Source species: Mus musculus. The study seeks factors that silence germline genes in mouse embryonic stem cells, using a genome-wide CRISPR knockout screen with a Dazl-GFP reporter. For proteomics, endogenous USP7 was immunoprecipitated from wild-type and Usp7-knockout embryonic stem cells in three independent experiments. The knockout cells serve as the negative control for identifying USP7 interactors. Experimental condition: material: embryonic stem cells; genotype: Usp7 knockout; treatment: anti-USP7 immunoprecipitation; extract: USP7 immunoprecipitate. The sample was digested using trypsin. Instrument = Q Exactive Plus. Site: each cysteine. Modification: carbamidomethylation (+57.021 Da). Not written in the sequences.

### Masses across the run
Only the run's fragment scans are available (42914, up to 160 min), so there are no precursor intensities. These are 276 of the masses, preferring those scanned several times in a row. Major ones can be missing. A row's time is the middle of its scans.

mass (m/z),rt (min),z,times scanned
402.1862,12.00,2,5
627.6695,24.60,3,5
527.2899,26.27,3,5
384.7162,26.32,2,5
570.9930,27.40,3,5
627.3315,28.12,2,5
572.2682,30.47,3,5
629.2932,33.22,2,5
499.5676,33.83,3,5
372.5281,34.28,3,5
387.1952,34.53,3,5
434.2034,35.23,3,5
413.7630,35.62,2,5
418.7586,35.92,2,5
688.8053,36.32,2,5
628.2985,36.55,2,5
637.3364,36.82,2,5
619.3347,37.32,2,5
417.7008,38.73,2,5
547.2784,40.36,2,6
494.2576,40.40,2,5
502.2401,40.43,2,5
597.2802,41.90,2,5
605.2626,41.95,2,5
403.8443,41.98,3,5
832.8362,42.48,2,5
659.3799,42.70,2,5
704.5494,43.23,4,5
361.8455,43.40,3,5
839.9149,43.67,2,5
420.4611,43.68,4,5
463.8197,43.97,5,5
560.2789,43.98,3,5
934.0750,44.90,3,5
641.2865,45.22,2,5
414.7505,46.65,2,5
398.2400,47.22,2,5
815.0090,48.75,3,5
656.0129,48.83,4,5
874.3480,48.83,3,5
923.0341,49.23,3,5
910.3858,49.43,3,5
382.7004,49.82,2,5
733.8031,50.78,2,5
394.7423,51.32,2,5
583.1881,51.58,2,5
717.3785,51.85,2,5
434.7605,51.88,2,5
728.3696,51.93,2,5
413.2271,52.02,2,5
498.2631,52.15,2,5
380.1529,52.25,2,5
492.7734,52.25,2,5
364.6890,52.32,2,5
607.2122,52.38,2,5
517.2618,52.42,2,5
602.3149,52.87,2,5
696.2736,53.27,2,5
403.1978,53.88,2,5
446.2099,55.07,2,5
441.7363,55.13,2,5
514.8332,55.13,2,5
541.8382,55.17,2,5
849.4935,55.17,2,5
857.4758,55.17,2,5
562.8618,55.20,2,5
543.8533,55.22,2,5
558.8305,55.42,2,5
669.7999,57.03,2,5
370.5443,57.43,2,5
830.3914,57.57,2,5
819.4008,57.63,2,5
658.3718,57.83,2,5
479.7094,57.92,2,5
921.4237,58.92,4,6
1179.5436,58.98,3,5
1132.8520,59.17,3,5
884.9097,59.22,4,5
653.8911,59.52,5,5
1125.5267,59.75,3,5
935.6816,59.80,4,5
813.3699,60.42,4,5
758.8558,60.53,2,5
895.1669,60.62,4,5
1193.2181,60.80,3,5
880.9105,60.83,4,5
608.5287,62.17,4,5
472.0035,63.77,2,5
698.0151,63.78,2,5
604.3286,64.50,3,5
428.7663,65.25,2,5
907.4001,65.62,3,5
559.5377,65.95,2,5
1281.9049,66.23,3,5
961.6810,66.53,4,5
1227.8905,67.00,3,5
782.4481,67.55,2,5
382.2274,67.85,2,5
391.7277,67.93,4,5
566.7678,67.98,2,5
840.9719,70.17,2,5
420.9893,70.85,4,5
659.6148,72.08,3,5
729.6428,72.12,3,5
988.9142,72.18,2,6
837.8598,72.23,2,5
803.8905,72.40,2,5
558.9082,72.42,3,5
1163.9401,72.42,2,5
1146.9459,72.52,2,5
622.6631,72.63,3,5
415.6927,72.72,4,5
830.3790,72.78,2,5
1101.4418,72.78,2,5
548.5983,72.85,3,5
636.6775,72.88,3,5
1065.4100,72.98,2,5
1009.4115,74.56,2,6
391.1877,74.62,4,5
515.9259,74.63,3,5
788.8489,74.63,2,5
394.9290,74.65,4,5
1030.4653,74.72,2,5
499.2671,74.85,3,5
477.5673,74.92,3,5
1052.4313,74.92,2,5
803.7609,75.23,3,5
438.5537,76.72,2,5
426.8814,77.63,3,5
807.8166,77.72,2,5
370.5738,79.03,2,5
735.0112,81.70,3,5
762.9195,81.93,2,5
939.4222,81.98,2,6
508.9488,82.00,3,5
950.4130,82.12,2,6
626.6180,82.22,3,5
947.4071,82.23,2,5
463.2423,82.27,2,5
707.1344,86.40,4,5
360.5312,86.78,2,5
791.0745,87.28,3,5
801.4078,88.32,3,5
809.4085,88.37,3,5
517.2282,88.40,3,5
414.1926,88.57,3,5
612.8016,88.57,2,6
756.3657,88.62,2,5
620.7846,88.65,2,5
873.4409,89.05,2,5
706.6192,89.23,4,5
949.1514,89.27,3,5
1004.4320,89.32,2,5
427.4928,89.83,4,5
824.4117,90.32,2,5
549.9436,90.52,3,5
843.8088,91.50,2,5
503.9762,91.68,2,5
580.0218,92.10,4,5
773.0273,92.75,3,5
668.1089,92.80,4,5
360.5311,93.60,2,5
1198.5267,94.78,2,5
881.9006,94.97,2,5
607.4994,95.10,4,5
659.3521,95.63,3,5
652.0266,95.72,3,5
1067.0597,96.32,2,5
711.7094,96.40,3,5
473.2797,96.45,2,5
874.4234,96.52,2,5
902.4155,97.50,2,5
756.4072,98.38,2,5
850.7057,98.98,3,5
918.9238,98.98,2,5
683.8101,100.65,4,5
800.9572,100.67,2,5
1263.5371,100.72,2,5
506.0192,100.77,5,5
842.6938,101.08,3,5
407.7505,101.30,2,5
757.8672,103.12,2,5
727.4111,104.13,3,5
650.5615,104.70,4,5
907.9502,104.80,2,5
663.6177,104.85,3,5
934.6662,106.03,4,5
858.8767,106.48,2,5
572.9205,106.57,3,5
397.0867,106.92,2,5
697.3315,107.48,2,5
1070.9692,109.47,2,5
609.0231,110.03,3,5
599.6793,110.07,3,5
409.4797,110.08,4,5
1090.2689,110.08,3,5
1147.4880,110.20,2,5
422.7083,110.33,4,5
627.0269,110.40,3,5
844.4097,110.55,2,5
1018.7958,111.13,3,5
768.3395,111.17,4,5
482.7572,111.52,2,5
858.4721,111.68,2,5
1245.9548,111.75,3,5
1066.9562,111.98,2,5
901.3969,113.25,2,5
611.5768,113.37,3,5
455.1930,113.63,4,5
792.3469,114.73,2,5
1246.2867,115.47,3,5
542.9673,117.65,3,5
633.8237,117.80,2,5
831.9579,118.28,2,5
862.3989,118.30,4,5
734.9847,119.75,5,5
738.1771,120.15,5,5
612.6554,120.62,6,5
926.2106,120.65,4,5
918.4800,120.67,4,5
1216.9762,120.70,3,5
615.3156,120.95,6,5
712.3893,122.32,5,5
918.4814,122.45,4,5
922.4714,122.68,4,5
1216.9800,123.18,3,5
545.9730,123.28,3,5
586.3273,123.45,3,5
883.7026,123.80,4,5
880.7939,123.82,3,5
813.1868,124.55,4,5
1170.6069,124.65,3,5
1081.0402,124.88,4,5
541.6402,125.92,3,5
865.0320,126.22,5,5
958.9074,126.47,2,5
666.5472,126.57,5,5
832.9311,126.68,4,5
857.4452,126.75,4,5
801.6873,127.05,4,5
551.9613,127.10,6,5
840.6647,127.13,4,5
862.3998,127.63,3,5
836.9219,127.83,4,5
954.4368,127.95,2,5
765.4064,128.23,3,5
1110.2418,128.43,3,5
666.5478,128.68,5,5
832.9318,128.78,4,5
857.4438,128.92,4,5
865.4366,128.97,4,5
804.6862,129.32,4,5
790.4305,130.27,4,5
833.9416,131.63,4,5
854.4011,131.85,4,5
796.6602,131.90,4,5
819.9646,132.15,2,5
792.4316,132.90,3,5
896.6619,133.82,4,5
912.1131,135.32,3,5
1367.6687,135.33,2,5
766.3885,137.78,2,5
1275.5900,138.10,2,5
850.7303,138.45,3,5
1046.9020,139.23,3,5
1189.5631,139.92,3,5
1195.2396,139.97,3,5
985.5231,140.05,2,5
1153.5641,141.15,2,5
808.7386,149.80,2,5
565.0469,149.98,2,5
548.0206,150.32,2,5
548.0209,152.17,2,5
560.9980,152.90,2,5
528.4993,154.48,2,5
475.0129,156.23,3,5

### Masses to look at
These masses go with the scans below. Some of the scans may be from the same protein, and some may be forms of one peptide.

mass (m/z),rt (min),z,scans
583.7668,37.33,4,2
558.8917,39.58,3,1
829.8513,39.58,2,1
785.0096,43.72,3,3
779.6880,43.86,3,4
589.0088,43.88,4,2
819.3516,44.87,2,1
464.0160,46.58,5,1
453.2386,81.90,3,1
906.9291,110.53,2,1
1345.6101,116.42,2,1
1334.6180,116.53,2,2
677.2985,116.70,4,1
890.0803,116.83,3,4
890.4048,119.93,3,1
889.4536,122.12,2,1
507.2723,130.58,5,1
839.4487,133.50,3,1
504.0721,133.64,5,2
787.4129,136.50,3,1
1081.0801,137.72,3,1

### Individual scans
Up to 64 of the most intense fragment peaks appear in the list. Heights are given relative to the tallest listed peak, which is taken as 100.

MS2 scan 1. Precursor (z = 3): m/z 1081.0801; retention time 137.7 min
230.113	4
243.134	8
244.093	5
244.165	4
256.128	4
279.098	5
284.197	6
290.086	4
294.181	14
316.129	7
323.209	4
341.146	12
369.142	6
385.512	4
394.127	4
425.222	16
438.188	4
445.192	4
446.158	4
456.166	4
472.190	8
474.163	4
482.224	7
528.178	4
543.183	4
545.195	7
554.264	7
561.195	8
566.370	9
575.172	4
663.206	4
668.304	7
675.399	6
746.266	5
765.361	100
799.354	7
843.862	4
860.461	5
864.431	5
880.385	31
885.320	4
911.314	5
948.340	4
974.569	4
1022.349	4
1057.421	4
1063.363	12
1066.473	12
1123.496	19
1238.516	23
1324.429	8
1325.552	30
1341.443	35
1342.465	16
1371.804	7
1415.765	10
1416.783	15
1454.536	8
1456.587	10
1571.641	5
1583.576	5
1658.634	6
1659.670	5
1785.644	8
Possible sequences:
1. WEGGDSNSDDYDLESDMSN[+0.9840]GWDPNEMFK [99%]
From: Ataxin-2-like protein (Atxn2l, Q7TQH0)
Ions assigned: int(LE) = 243.13, int(NE) = 244.09, int(DY) = 279.10, y2 = 294.18, b2 = 316.13, int(PNE) = 341.15, int(DDY) = 394.13, y3 = 425.22, int(DLES) = 445.19, int(PNEM) = 472.19, int(N[+0.9840]GWD) = 474.16, b5 = 545.20, y4 = 554.26, y5 = 668.30, b7 = 746.27, y6 = 765.36, y7 = 880.39, b9 = 948.34, b10 = 1063.36, y8 = 1066.47, y9 = 1123.50, y10 = 1238.52, b12-NH3 = 1324.43, y11 = 1325.55, b12 = 1341.44, b13 = 1454.54, y12 = 1456.59, y13 = 1571.64, b14 = 1583.58, y14 = 1658.63, b16 = 1785.64

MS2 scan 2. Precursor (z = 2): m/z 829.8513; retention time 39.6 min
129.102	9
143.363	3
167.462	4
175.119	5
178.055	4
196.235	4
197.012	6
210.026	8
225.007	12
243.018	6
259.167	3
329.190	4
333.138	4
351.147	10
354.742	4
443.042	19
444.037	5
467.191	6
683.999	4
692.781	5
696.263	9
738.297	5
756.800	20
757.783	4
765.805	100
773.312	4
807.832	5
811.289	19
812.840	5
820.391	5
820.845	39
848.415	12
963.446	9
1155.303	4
Possible sequences:
1. IAMENDDGRTEEEK with a sodium ion in place of a proton (+21.982 Da); the site is not settled [40%]
From: Ataxin-2-like protein (Atxn2l, Q7TQH0), if the peptide is right
Ions assigned: y1-H2O = 129.10, b4 = 467.19, b6 = 696.26, b13++ = 756.80, y13++ = 773.31, b7 = 811.29, prec-H2O++ = 820.85, y7 = 848.42, y8 = 963.45

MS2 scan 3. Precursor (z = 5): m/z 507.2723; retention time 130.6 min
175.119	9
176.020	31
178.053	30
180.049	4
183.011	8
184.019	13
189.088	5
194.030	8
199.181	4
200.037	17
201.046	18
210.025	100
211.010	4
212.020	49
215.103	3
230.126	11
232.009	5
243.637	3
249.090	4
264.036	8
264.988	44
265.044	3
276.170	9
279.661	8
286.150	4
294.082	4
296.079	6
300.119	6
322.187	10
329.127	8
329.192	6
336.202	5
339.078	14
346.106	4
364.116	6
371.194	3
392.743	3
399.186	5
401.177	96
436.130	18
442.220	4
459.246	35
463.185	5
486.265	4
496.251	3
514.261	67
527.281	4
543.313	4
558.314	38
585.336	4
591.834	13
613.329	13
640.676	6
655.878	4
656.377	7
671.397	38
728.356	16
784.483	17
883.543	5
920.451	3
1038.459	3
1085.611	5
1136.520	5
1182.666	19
Possible sequences:
1. REDIVDTM[+15.9949]VFKPSDVLLVHFR [99%]
From: Ataxin-2-like protein (Atxn2l, Q7TQH0)
Ions assigned: y1 = 175.12, int(VD) = 215.10, y3++ = 230.13, int(TM[+15.9949]) = 249.09, int(FK) = 276.17, y4++ = 279.66, b2 = 286.15, int(PSD) = 300.12, y2 = 322.19, y5++ = 336.20, int(DTM[+15.9949]-H2O) = 346.11, int(DTM[+15.9949]) = 364.12, y6++ = 392.74, int(PSDV) = 399.19, b3 = 401.18, y3-NH3 = 442.22, y3 = 459.25, int(VDTM[+15.9949]) = 463.19, a4 = 486.27, b4-H2O = 496.25, b4 = 514.26, y9++ = 543.31, y4 = 558.31, a5 = 585.34, y10++ = 591.83, b5 = 613.33, y16+++ = 640.68, y11++ = 655.88, y5 = 671.40, b6 = 728.36, y6 = 784.48, y7 = 883.54, y9 = 1085.61, y10 = 1182.67

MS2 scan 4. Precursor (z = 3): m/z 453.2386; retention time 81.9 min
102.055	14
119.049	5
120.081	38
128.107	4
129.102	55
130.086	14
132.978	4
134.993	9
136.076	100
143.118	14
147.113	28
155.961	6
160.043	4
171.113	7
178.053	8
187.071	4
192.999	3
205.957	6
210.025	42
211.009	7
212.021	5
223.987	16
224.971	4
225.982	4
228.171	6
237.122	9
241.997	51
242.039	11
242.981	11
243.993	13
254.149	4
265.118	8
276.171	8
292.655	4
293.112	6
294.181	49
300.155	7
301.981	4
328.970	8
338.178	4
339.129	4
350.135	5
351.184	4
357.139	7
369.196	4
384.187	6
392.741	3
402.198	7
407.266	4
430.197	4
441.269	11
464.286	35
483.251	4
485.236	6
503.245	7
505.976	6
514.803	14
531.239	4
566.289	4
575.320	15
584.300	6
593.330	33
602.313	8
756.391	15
Possible sequences:
1. VKN[+0.9840]GTTYEGIFK [95%]
From: Ataxin-2-like protein (Atxn2l, Q7TQH0)
Ions assigned: Imm-E = 102.06, Imm-F = 120.08, y1-H2O = 129.10, y1-NH3 = 130.09, Imm-Y = 136.08, int(GI-CO) = 143.12, y1 = 147.11, int(GI) = 171.11, int(EG) = 187.07, b2 = 228.17, int(TY-CO) = 237.12, int(TY) = 265.12, y2-H2O = 276.17, b6-H2O++ = 292.66, int(YE) = 293.11, y2 = 294.18, int(EGI) = 300.16, int(YEG) = 350.14, int(KN[+0.9840]GT) = 402.20, y3 = 407.27, y4 = 464.29, b5-H2O = 483.25, y5-H2O = 575.32, b6-H2O = 584.30, y5 = 593.33, b6 = 602.31, y6 = 756.39

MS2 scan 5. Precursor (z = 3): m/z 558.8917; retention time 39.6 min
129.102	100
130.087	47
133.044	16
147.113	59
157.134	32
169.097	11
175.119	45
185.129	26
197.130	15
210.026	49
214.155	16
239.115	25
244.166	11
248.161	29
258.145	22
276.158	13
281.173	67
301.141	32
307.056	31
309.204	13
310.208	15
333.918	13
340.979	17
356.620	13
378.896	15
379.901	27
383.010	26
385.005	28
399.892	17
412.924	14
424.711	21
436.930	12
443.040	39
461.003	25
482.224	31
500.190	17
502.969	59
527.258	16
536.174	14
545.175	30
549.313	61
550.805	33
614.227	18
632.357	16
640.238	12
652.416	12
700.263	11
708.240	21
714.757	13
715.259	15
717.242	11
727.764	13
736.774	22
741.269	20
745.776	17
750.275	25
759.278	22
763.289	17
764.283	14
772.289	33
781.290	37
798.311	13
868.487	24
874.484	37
Possible sequences:
1. IAMENDDGRTEEEK plus a calcium ion in place of two protons (+37.947 Da), site not determined [40%]
From: Ataxin-2-like protein (Atxn2l, Q7TQH0), if the peptide is right
Ions assigned: y1-H2O = 129.10, y1-NH3 = 130.09, y1 = 147.11, a2 = 157.13, b2 = 185.13, y2-H2O = 258.15, y2 = 276.16, y7++ = 424.71, y8++ = 482.22, b12++ = 700.26, y12-H2O++ = 736.77, y12++ = 745.78, y13-H2O++ = 772.29, y13++ = 781.29

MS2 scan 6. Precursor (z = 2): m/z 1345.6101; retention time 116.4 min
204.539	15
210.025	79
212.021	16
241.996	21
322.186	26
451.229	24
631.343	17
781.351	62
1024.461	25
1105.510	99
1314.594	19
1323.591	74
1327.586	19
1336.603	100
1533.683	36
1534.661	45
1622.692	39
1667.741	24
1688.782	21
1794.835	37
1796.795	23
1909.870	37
Possible sequences:
1. TTYDSSLSSYTVPLEKDNSEEFR, carrying a sodium ion in place of a proton (+21.982 Da) at an undetermined site [40%]
From: Ataxin-2-like protein (Atxn2l, Q7TQH0), if the peptide is right
Ions assigned: y2 = 322.19, y3 = 451.23, y6 = 781.35, y8 = 1024.46, b12 = 1327.59, prec-H2O++ = 1336.60, b16 = 1794.84, b17 = 1909.87

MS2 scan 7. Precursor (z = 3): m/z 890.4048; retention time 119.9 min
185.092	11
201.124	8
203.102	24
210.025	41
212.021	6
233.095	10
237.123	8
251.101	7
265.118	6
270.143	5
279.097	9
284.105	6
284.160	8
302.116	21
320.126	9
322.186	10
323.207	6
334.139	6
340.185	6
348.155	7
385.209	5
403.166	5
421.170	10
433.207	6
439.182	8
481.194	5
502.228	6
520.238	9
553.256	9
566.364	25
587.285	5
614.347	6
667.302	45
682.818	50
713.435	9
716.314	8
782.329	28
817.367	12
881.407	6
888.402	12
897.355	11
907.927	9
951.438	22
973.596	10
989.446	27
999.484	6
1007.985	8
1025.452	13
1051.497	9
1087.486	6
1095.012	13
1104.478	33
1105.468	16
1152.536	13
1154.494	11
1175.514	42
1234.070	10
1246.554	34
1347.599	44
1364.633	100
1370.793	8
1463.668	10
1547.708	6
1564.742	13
Possible sequences:
1. TTYDSSLSSYTVPLEKDN[+0.9840]SEEFR [99%]
From: Ataxin-2-like protein (Atxn2l, Q7TQH0)
Ions assigned: b2-H2O = 185.09, int(SL) = 201.12, b2 = 203.10, int(TY-CO) = 237.12, int(SY) = 251.10, int(TY) = 265.12, int(YD) = 279.10, y2 = 322.19, int(PLE) = 340.19, b3-H2O = 348.16, int(SSYT) = 439.18, b4 = 481.19, y5 = 667.30, y11++ = 682.82, y6 = 782.33, y7 = 897.36, y15++ = 907.93, y16++ = 951.44, y17++ = 1007.99, y8 = 1025.45, y18++ = 1051.50, y19++ = 1095.01, b10 = 1105.47, y20++ = 1152.54, y9 = 1154.49, y11-NH3 = 1347.60, y11 = 1364.63, y13-NH3 = 1547.71, y13 = 1564.74

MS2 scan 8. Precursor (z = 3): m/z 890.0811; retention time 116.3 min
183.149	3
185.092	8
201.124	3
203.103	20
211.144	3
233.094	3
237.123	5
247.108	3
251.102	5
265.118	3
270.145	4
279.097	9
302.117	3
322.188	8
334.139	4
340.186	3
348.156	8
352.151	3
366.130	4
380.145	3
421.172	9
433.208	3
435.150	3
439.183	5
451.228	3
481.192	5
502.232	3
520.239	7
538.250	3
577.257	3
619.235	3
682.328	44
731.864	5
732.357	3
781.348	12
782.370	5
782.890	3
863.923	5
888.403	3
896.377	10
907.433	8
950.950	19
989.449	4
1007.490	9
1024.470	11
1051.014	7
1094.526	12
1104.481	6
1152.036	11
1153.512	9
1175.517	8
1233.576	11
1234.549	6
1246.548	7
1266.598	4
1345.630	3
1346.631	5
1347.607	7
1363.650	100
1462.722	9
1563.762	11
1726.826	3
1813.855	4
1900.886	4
Relative to scan 7, the neutral mass is about 0.97 Da lighter. Shared peaks include scan 7's b2, b4 and y2. Shifted by that mass: that scan's y6 to 781.35, y7 to 896.38, y8 to 1024.47, y9 to 1153.51, y11 to 1363.65.
Possible sequences:
1. TTYDSSLSSYTVPLEKDNSEEFR [99%]
From: Ataxin-2-like protein (Atxn2l, Q7TQH0)
Ions assigned: int(PL-CO) = 183.15, b2-H2O = 185.09, int(SL) = 201.12, b2 = 203.10, int(PL) = 211.14, int(SY-H2O) = 233.09, int(TY-CO) = 237.12, int(TY-H2O) = 247.11, int(SY) = 251.10, int(TY) = 265.12, int(YD) = 279.10, y2 = 322.19, int(SYT-H2O) = 334.14, int(PLE) = 340.19, b3-H2O = 348.16, int(SYT) = 352.15, int(YDS) = 366.13, int(TYD) = 380.15, int(SSYT) = 439.18, y3 = 451.23, b4 = 481.19, y9++ = 577.26, y11++ = 682.33, y12++ = 731.86, y6 = 781.35, y14++ = 863.92, y7 = 896.38, y15++ = 907.43, y16++ = 950.95, y17++ = 1007.49, y8 = 1024.47, y18++ = 1051.01, y19++ = 1094.53, y20++ = 1152.04, y9 = 1153.51, y21++ = 1233.58, y10 = 1266.60, y11-H2O = 1345.63, y11-NH3 = 1346.63, y11 = 1363.65, y12 = 1462.72, y13 = 1563.76, y14 = 1726.83, y15 = 1813.86, y16 = 1900.89

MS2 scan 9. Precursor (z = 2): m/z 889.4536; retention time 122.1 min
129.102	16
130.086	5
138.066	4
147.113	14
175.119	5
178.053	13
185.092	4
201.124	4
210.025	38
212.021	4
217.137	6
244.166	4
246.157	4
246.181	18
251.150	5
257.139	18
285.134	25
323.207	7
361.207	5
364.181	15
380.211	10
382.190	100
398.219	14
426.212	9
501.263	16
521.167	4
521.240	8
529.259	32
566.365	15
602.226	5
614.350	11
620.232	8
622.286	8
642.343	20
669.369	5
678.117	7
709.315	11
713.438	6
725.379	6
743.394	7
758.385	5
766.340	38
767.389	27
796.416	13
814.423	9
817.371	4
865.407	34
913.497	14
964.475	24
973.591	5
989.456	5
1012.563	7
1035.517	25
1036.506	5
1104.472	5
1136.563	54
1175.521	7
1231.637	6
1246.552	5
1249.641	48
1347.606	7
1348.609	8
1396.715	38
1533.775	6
Possible sequences:
1. MLHFLTAVVGSTCDVK [99%]
From: Ataxin-2-like protein (Atxn2l, Q7TQH0)
Ions assigned: y1-H2O = 129.10, y1-NH3 = 130.09, y1 = 147.11, a2 = 217.14, y2 = 246.18, int(LH) = 251.15, int(HF-CO) = 257.14, int(HF) = 285.13, y3 = 361.21, b3-H2O = 364.18, b3 = 382.19, int(LHF) = 398.22, a4 = 501.26, y4 = 521.24, b4 = 529.26, a5 = 614.35, y5 = 622.29, b5 = 642.34, y6 = 709.32, b6-H2O = 725.38, b6 = 743.39, y14-H2O++ = 758.39, y7 = 766.34, y14++ = 767.39, b7-H2O = 796.42, b7 = 814.42, y8 = 865.41, b8 = 913.50, y9 = 964.48, b9 = 1012.56, y10 = 1035.52, y11 = 1136.56, y12-H2O = 1231.64, y12 = 1249.64, y13 = 1396.72, y14 = 1533.78

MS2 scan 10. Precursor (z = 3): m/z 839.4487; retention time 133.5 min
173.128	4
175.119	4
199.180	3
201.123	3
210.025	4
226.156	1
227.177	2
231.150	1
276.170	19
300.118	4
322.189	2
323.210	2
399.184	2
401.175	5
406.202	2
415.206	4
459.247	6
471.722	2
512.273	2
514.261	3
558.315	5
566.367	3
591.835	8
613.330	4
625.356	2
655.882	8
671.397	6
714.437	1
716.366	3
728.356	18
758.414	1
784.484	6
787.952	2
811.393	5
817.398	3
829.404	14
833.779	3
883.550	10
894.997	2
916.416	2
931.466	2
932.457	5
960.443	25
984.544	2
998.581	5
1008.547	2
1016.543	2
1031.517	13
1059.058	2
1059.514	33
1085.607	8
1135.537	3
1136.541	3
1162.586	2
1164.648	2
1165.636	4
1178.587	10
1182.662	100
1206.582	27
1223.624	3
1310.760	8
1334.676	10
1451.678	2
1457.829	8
Compared with scan 3, this peptide measures about 16.00 Da lighter. The peaks in common include that scan's y4, y5, y6, y7, y9, y10, y10++ and y11++.
Possible sequences:
1. REDIVDTMVFKPSDVLLVHFR [99%]
From: Ataxin-2-like protein (Atxn2l, Q7TQH0)
Ions assigned: y1 = 175.12, int(LL-CO) = 199.18, int(KP) = 226.16, int(LL) = 227.18, int(FK) = 276.17, int(PSD) = 300.12, y2 = 322.19, b3 = 401.18, b7-H2O++ = 406.20, b7++ = 415.21, y3 = 459.25, b8-H2O++ = 471.72, int(PSDVL) = 512.27, b4 = 514.26, y4 = 558.32, y10++ = 591.84, b5 = 613.33, int(PSDVLL) = 625.36, y11++ = 655.88, y5 = 671.40, b12++ = 716.37, b6 = 728.36, y6 = 784.48, b7-H2O = 811.39, b14++ = 817.40, b7 = 829.40, prec-NH3+++ = 833.78, y7 = 883.55, y15++ = 895.00, b8 = 960.44, y8 = 998.58, a9 = 1031.52, b9 = 1059.51, y9 = 1085.61, y10-H2O = 1164.65, y10-NH3 = 1165.64, a10 = 1178.59, y10 = 1182.66, b10 = 1206.58, y11 = 1310.76, b11 = 1334.68, y12 = 1457.83

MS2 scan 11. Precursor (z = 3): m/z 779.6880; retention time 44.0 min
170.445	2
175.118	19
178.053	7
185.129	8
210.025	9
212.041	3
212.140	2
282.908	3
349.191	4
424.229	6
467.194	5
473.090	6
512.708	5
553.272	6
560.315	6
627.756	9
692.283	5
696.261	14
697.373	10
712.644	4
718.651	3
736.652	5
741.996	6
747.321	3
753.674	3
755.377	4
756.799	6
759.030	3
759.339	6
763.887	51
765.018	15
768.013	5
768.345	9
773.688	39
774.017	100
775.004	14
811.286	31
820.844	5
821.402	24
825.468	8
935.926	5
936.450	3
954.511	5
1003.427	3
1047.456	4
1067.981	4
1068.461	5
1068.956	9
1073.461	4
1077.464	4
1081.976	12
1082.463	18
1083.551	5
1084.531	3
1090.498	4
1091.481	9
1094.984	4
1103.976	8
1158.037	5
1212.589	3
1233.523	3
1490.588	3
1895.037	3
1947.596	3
Possible sequences:
1. IAMENDDGRTEEEKHSAVQR, carrying a sodium ion in place of a proton (+21.982 Da) at an undetermined site [90%]
From: Ataxin-2-like protein (Atxn2l, Q7TQH0)
Ions assigned: y1 = 175.12, b2 = 185.13, y6++ = 349.19, int(KHSA) = 424.23, b4 = 467.19, b9++ = 512.71, y5 = 560.32, b11++ = 627.76, b12++ = 692.28, b6 = 696.26, y6 = 697.37, y19+++ = 742.00, y13-NH3++ = 755.38, b13++ = 756.80, y13++ = 763.89, prec-H2O+++ = 773.69, prec-NH3+++ = 774.02, b7 = 811.29, b14++ = 820.84, y14++ = 821.40, y7 = 825.47, y16++ = 935.93, y8 = 954.51, y18-NH3++ = 1068.46, y18-NH3++ M+1 = 1068.96, b19-NH3++ = 1073.46, b19++ = 1081.98, y9 = 1083.55, y19-NH3++ = 1103.98, y10 = 1212.59

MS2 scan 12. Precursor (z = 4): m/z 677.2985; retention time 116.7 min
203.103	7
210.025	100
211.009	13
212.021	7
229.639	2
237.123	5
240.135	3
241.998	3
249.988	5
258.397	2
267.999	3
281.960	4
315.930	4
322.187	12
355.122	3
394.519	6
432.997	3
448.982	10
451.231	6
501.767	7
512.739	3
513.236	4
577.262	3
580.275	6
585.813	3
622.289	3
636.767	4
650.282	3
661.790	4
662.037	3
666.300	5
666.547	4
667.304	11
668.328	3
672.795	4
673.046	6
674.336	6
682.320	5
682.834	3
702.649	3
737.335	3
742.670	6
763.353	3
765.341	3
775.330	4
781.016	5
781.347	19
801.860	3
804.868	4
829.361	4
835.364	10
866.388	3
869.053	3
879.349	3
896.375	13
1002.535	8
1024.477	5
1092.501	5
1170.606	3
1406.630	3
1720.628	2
Compared with scan 8, this peptide measures about 37.94 Da heavier. Recurring here: that scan's b2, y2, y3, y6, y7, y8, y9++ and y11++.
Possible sequences:
1. TTYDSSLSSYTVPLEKDNSEEFR plus a calcium ion in place of two protons (+37.947 Da), site not determined [90%]
From: Ataxin-2-like protein (Atxn2l, Q7TQH0)
Ions assigned: b2 = 203.10, y2 = 322.19, y3 = 451.23, y8++ = 512.74, y8++ M+1 = 513.24, y9++ = 577.26, y4 = 580.28, y5-NH3 = 650.28, y5 = 667.30, prec-H2O++++ = 672.80, prec-NH3++++ = 673.05, y11++ = 682.32, y20+++ = 781.02, y6 = 781.35, y21+++ = 835.36, y22+++ = 869.05, y7-NH3 = 879.35, y7 = 896.38, y8 = 1024.48

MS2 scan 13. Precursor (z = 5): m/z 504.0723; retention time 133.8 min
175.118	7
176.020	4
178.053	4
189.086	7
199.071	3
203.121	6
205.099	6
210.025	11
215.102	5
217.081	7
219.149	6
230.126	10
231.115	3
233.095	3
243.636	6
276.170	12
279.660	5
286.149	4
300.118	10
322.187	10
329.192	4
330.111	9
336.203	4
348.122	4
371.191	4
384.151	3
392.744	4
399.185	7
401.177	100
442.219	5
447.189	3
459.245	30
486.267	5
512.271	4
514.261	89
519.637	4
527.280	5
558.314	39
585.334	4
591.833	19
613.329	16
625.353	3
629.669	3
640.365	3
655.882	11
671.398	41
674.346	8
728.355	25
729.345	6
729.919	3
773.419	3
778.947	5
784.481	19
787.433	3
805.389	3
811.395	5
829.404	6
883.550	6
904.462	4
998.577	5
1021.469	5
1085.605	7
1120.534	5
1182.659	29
The same neutral mass as scan 10, at another charge and at about the same time. Shared peaks include scan 10's y5, y6, y7, y8, y9, y10, y10++ and y11++.
Possible sequences:
1. REDIVDTMVFKPSDVLLVHFR [99%]
From: Ataxin-2-like protein (Atxn2l, Q7TQH0)
Ions assigned: y1 = 175.12, int(DT-CO) = 189.09, int(DT-H2O) = 199.07, int(MV-CO) = 203.12, int(TM-CO) = 205.10, int(VD) = 215.10, int(DT) = 217.08, y3++ = 230.13, int(MV) = 231.12, int(TM) = 233.10, int(FK) = 276.17, y4++ = 279.66, b2 = 286.15, int(PSD) = 300.12, y2 = 322.19, int(DTM-H2O) = 330.11, y5++ = 336.20, int(DTM) = 348.12, b3-NH3 = 384.15, y6++ = 392.74, int(PSDV) = 399.19, b3 = 401.18, y3-NH3 = 442.22, int(VDTM) = 447.19, y3 = 459.25, a4 = 486.27, int(PSDVL) = 512.27, b4 = 514.26, y13+++ = 519.64, y4 = 558.31, a5 = 585.33, y10++ = 591.83, b5 = 613.33, int(PSDVLL) = 625.35, y11++ = 655.88, y5 = 671.40, b6 = 728.36, y13++ = 778.95, y6 = 784.48, b7-H2O = 811.40, b7 = 829.40, y7 = 883.55, y8 = 998.58, y9 = 1085.61, y10 = 1182.66

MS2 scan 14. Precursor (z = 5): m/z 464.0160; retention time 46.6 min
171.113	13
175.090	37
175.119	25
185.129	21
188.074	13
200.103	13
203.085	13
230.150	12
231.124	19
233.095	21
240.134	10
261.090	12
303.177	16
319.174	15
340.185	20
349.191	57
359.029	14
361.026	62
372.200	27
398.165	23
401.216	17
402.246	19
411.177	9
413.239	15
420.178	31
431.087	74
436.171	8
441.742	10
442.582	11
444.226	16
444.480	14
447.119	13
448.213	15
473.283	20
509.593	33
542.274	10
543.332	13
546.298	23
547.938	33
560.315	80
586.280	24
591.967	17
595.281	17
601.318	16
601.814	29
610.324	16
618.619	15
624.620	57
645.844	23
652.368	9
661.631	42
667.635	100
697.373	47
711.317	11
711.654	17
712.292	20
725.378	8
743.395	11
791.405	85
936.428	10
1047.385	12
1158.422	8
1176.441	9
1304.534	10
Relative to scan 11, the neutral mass is about 21.00 Da lighter. The peaks in common include that scan's b2, y1, y5, y6 and y6++.
Possible sequences:
1. IAMEN[+0.9840]DDGRTEEEKHSAVQR [90%]
From: Ataxin-2-like protein (Atxn2l, Q7TQH0)
Ions assigned: y1 = 175.12, b2 = 185.13, y2 = 303.18, y6-H2O++ = 340.19, y6++ = 349.19, y3 = 402.25, y7++ = 413.24, y4 = 473.28, y13+++ = 509.59, y14+++ = 547.94, y5 = 560.32, y15+++ = 586.28, y16+++ = 624.62, y17+++ = 667.64, y6 = 697.37, y18+++ = 711.32, y18+++ M+1 = 711.65, y16++ = 936.43

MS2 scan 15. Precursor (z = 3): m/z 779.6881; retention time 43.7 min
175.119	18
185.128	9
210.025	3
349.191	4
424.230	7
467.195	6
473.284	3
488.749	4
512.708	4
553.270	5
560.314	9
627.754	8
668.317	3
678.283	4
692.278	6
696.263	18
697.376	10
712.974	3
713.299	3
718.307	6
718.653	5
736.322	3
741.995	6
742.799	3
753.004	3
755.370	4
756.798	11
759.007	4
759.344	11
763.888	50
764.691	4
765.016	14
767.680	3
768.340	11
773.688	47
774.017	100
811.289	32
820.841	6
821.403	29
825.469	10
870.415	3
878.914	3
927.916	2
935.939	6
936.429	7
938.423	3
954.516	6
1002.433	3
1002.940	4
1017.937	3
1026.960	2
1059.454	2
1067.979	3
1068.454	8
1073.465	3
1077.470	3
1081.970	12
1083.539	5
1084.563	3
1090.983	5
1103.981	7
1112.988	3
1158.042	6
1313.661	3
Same precursor as scan 11 and at about the same time. The peaks in common include that scan's y6++, y7, y8, y9, y13++, y14++, y16++ and y19+++.
Possible sequences:
1. IAMENDDGRTEEEKHSAVQR with a sodium ion in place of a proton (+21.982 Da) (unlocalised) [90%]
From: Ataxin-2-like protein (Atxn2l, Q7TQH0)
Ions assigned: y1 = 175.12, b2 = 185.13, y6++ = 349.19, int(KHSA) = 424.23, b4 = 467.20, y4 = 473.28, b9++ = 512.71, y5 = 560.31, b11++ = 627.75, b12++ = 692.28, b6 = 696.26, y6 = 697.38, y19+++ = 742.00, y13-NH3++ = 755.37, b13++ = 756.80, y13++ = 763.89, prec-H2O+++ = 773.69, prec-NH3+++ = 774.02, b7 = 811.29, b14++ = 820.84, y14++ = 821.40, y7 = 825.47, y15-NH3++ = 870.42, y15++ = 878.91, y16++ = 935.94, y8 = 954.52, y17-H2O++ = 1002.43, y17-NH3++ = 1002.94, b18++ = 1017.94, y18-H2O++ = 1067.98, y18-NH3++ = 1068.45, b19-NH3++ = 1073.47, b19++ = 1081.97, y9 = 1083.54, y19-NH3++ = 1103.98, y11 = 1313.66

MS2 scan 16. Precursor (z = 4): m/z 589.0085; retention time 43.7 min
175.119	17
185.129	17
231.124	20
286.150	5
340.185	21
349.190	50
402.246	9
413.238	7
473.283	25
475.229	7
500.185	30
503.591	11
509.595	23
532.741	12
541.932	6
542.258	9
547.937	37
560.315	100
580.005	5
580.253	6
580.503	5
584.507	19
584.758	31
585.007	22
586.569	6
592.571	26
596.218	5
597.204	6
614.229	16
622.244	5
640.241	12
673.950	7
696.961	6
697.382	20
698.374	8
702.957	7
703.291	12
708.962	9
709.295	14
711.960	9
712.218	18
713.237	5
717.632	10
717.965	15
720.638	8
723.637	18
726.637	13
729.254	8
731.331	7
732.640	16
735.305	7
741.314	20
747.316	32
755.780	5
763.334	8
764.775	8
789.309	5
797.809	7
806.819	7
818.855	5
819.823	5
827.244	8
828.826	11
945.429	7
Compared with scan 15, the neutral mass is about 15.96 Da heavier. The peaks in common include scan 15's b2, y1, y4, y5 and y6++. Shifted by that mass, divided by the ion's charge: scan 15's b13++ to 764.78, b14++ to 828.83, y19+++ to 747.32.
Possible sequences:
1. IAMENDDGRTEEEKHSAVQR with a calcium ion in place of two protons (+37.947 Da) (unlocalised) [90%]
From: Ataxin-2-like protein (Atxn2l, Q7TQH0)
Ions assigned: y1 = 175.12, b2 = 185.13, y2-NH3 = 286.15, y6-H2O++ = 340.19, y6++ = 349.19, y3 = 402.25, y7++ = 413.24, y4 = 473.28, y13+++ = 509.60, y14+++ = 547.94, y5 = 560.32, prec-H2O++++ = 584.51, prec-NH3++++ = 584.76, prec-NH3++++ M+1 = 585.01, b5 = 597.20, y18+++ = 723.64, y19+++ = 747.32, b13-H2O++ = 755.78, b13++ = 764.78, b14-H2O++ = 819.82, b14++ = 828.83

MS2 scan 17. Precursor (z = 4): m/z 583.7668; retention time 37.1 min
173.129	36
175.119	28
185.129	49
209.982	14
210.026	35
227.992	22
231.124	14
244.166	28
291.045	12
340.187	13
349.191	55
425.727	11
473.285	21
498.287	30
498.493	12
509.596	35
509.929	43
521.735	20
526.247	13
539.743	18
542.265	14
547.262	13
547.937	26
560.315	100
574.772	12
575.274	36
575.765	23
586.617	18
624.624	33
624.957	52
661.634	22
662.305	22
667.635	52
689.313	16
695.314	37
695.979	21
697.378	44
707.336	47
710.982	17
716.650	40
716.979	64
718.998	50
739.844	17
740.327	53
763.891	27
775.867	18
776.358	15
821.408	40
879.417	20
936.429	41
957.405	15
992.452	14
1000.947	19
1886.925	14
Relative to scan 14, the neutral mass is about 15.99 Da heavier. Shared peaks include scan 14's y5, y6, y6++, y13+++, y14+++, y16++, y16+++ and y17+++. Moved by the same mass, divided by the ion's charge: scan 14's y18+++ to 716.65.
Possible sequences:
1. IAM[+15.9949]EN[+0.9840]DDGRTEEEKHSAVQR [90%]
From: Ataxin-2-like protein (Atxn2l, Q7TQH0)
Ions assigned: y1 = 175.12, b2 = 185.13, y6-H2O++ = 340.19, y6++ = 349.19, y4 = 473.29, y13+++ = 509.60, y13+++ M+1 = 509.93, y14+++ = 547.94, y5 = 560.32, y16+++ = 624.62, y16+++ M+1 = 624.96, y17+++ = 667.64, y6 = 697.38, y18+++ = 716.65, y18+++ M+1 = 716.98, y19+++ = 740.33, y13++ = 763.89, y14++ = 821.41, y16++ = 936.43, b17-NH3++ = 957.41, y17++ = 1000.95

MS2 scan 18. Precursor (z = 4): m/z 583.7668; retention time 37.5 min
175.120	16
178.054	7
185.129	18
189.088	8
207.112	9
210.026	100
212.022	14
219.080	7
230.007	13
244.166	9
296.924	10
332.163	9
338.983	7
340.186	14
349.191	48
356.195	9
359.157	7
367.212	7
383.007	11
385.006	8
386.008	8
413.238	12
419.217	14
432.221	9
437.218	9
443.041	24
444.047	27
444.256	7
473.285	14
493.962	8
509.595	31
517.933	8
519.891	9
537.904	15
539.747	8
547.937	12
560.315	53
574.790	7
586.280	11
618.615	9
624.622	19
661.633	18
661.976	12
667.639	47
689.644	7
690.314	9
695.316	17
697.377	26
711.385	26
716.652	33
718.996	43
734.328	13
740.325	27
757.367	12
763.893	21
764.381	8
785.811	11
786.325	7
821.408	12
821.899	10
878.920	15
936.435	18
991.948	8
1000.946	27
Same precursor as scan 17 and at about the same time. Recurring here: that scan's y14++, y14+++, y16++, y16+++, y17++, y17+++, y18+++ and y19+++.
Possible sequences:
1. IAM[+15.9949]EN[+0.9840]DDGRTEEEKHSAVQR [95%]
From: Ataxin-2-like protein (Atxn2l, Q7TQH0)
Ions assigned: y1 = 175.12, b2 = 185.13, int(AM[+15.9949]) = 219.08, b3 = 332.16, y6-H2O++ = 340.19, y6++ = 349.19, y7++ = 413.24, y4 = 473.29, y13+++ = 509.60, y14+++ = 547.94, y5 = 560.32, y15+++ = 586.28, y16+++ = 624.62, y17+++ = 667.64, y6 = 697.38, y18+++ = 716.65, y19+++ = 740.33, y13++ = 763.89, y14++ = 821.41, y15++ = 878.92, y16++ = 936.44, y17-H2O++ = 991.95, y17++ = 1000.95

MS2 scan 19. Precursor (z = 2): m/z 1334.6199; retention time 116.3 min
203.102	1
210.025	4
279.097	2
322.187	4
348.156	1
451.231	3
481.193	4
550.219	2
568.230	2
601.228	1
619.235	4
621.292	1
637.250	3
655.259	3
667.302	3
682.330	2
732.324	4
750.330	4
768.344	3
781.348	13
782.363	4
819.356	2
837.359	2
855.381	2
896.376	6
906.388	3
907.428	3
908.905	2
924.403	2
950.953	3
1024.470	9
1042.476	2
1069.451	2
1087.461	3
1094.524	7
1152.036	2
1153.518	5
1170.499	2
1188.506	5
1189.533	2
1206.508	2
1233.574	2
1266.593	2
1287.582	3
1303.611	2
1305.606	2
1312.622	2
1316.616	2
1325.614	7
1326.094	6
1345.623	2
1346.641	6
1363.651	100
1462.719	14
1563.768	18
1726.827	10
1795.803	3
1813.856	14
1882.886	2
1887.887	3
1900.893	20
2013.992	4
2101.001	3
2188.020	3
Same neutral mass as scan 8, in a different charge state and at about the same time. The peaks in common include that scan's y14, y15, y15++, y16, y16++, y19++, y20++ and y21++.
Possible sequences:
1. TTYDSSLSSYTVPLEKDNSEEFR [99%]
From: Ataxin-2-like protein (Atxn2l, Q7TQH0)
Ions assigned: b2 = 203.10, int(YD) = 279.10, y2 = 322.19, b3-H2O = 348.16, y3 = 451.23, b4 = 481.19, b5-H2O = 550.22, b5 = 568.23, b6-H2O = 637.25, b6 = 655.26, y5 = 667.30, y11++ = 682.33, b7-H2O = 750.33, b7 = 768.34, y6 = 781.35, b8-H2O = 837.36, b8 = 855.38, y7 = 896.38, y15++ = 907.43, b9-H2O = 924.40, y16++ = 950.95, y8 = 1024.47, b10-H2O = 1087.46, y19++ = 1094.52, y20++ = 1152.04, y9 = 1153.52, b11-H2O = 1188.51, b11 = 1206.51, y21++ = 1233.57, y10 = 1266.59, b12-H2O = 1287.58, prec-H2O++ = 1325.61, prec-NH3++ = 1326.09, y11-H2O = 1345.62, y11-NH3 = 1346.64, y11 = 1363.65, y12 = 1462.72, y13 = 1563.77, y14 = 1726.83, y15 = 1813.86, y16-H2O = 1882.89, b17 = 1887.89, y16 = 1900.89, y17 = 2013.99, y18 = 2101.00, y19 = 2188.02

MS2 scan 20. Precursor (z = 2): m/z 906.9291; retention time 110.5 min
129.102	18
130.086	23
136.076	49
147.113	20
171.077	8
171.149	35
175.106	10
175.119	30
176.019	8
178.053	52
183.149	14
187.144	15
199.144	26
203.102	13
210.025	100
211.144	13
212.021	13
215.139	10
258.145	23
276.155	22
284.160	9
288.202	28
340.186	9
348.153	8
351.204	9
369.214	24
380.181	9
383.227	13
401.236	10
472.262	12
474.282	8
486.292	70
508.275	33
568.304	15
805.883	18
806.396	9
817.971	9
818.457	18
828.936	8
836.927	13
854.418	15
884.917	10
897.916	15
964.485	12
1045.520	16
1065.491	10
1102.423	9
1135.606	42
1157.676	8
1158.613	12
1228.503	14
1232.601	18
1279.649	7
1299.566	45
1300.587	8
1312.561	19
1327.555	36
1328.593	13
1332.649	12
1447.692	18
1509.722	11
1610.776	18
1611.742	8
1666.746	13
Possible sequences: none found

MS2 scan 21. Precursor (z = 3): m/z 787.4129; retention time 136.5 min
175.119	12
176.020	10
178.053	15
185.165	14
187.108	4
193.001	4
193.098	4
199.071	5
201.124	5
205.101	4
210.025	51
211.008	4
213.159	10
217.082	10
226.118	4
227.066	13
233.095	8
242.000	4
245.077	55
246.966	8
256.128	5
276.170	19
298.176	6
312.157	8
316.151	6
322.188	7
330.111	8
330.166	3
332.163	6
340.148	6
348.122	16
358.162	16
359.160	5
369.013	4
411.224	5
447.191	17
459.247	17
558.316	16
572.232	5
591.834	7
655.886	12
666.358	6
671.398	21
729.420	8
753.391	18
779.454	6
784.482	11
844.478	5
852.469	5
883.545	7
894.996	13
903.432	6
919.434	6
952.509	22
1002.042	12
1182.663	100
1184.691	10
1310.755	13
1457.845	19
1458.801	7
Relative to scan 10, this peptide measures about 156.11 Da lighter. Recurring here: that scan's y5, y6, y7, y10, y10++, y11, y11++ and y15++. Shifted by that mass: scan 10's b4 to 358.16 (b3 here).
Possible sequences:
1. EDIVDTMVFKPSDVLLVHFR [99%]
From: Ataxin-2-like protein (Atxn2l, Q7TQH0)
Ions assigned: y1 = 175.12, int(IV-CO) = 185.17, int(TM-CO) = 205.10, int(IV) = 213.16, a2 = 217.08, b2-H2O = 227.07, int(TM) = 233.10, b2 = 245.08, int(FK) = 276.17, int(VDT) = 316.15, y2 = 322.19, int(DTM-H2O) = 330.11, a3 = 330.17, int(TMV) = 332.16, b3-H2O = 340.15, int(DTM) = 348.12, b3 = 358.16, int(VDTM) = 447.19, y3 = 459.25, y4 = 558.32, y10++ = 591.83, y11++ = 655.89, y5 = 671.40, y12++ = 729.42, y6 = 784.48, y14++ = 844.48, y7 = 883.55, y15++ = 895.00, y16++ = 952.51, y17++ = 1002.04, y10 = 1182.66, y11 = 1310.76

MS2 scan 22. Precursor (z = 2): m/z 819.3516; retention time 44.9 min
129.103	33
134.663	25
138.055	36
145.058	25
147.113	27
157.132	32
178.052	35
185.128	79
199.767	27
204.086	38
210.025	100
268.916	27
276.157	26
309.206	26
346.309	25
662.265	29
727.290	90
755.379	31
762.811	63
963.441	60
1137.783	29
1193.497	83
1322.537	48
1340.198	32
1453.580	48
Possible sequences:
1. IAMEN[+0.9840]DDGRTEEEK [95%]
From: Ataxin-2-like protein (Atxn2l, Q7TQH0)
Ions assigned: y1-H2O = 129.10, y1 = 147.11, a2 = 157.13, b2 = 185.13, y2 = 276.16, y12++ = 727.29, y13++ = 762.81, y8 = 963.44, y10 = 1193.50, y11 = 1322.54, y12 = 1453.58

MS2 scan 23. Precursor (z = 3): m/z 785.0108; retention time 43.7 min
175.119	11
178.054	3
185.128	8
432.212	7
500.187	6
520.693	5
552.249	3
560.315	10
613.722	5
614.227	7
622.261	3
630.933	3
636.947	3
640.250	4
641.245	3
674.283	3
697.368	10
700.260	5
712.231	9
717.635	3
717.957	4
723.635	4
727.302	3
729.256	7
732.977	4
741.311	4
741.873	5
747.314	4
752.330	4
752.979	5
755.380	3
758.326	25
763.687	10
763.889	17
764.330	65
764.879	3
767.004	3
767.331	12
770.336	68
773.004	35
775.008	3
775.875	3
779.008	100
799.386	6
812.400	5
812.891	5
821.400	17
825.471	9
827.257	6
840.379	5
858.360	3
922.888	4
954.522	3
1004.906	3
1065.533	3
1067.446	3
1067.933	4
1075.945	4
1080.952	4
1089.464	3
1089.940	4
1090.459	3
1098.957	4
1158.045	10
Possible sequences:
1. IAMENDDGRTEEEKHSAVQR and a calcium ion in place of two protons (+37.947 Da), position not fixed by the fragments [40%]
From: Ataxin-2-like protein (Atxn2l, Q7TQH0), if the peptide is right
Ions assigned: y1 = 175.12, b2 = 185.13, b9++ = 520.69, y5 = 560.32, y6 = 697.37, b12++ = 700.26, b6 = 712.23, y18+++ = 723.64, y19+++ = 747.31, y13-NH3++ = 755.38, y13++ = 763.89, prec-H2O+++ = 779.01, y14-H2O++ = 812.40, y14-NH3++ = 812.89, y14++ = 821.40, y7 = 825.47, b7 = 827.26, y8 = 954.52, y18-H2O++ = 1075.95, b19-H2O++ = 1080.95

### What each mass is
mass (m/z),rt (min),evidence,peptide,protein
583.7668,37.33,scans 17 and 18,IAM[+15.9949]EN[+0.9840]DDGRTEEEKHSAVQR,Atxn2l
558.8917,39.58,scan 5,IAMENDDGRTEEEK + a calcium ion in place of two protons (+37.947 Da) (site open) (only a guess),"Atxn2l, if the peptide is right"
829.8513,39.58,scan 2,IAMENDDGRTEEEK + a sodium ion in place of a proton (+21.982 Da) (site open) (only a guess),"Atxn2l, if the peptide is right"
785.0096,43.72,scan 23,"IAMENDDGRTEEEKHSAVQR and a calcium ion in place of two protons (+37.947 Da), position not fixed by the fragments (only a guess)","Atxn2l, if the peptide is right"
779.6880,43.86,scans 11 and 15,IAMENDDGRTEEEKHSAVQR with a sodium ion in place of a proton (+21.982 Da); the site is not settled,Atxn2l
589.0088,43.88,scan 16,"IAMENDDGRTEEEKHSAVQR plus a calcium ion in place of two protons (+37.947 Da), site not determined",Atxn2l
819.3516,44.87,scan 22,IAMEN[+0.9840]DDGRTEEEK,Atxn2l
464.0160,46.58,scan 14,IAMEN[+0.9840]DDGRTEEEKHSAVQR,Atxn2l
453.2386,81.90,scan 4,VKN[+0.9840]GTTYEGIFK,Atxn2l
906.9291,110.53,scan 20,unlabelled,-
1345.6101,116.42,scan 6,TTYDSSLSSYTVPLEKDNSEEFR with a sodium ion in place of a proton (+21.982 Da); the site is not settled (only a guess),"Atxn2l, if the peptide is right"
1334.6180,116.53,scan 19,TTYDSSLSSYTVPLEKDNSEEFR,Atxn2l
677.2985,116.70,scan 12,TTYDSSLSSYTVPLEKDNSEEFR + a calcium ion in place of two protons (+37.947 Da) (site open),Atxn2l
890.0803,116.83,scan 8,TTYDSSLSSYTVPLEKDNSEEFR,Atxn2l
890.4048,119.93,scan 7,TTYDSSLSSYTVPLEKDN[+0.9840]SEEFR,Atxn2l
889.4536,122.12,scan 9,MLHFLTAVVGSTCDVK,Atxn2l
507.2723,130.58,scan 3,REDIVDTM[+15.9949]VFKPSDVLLVHFR,Atxn2l
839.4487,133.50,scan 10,REDIVDTMVFKPSDVLLVHFR,Atxn2l
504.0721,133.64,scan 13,REDIVDTMVFKPSDVLLVHFR,Atxn2l
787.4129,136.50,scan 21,EDIVDTMVFKPSDVLLVHFR,Atxn2l
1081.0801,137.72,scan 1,WEGGDSNSDDYDLESDMSN[+0.9840]GWDPNEMFK,Atxn2l

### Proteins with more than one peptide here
- Scans 1, 3, 4, 7, 8, 9, 10, 11, 12, 13, 14, 15, 16, 17, 18, 19, 21 and 22: 8 peptides of Ataxin-2-like protein (Atxn2l, Q7TQH0). These scans cover residues 121-148, 174-194, 229-256, 266-288 and 311-330 of its 1049 residues. Scans 2, 5, 6 and 23 may belong here too.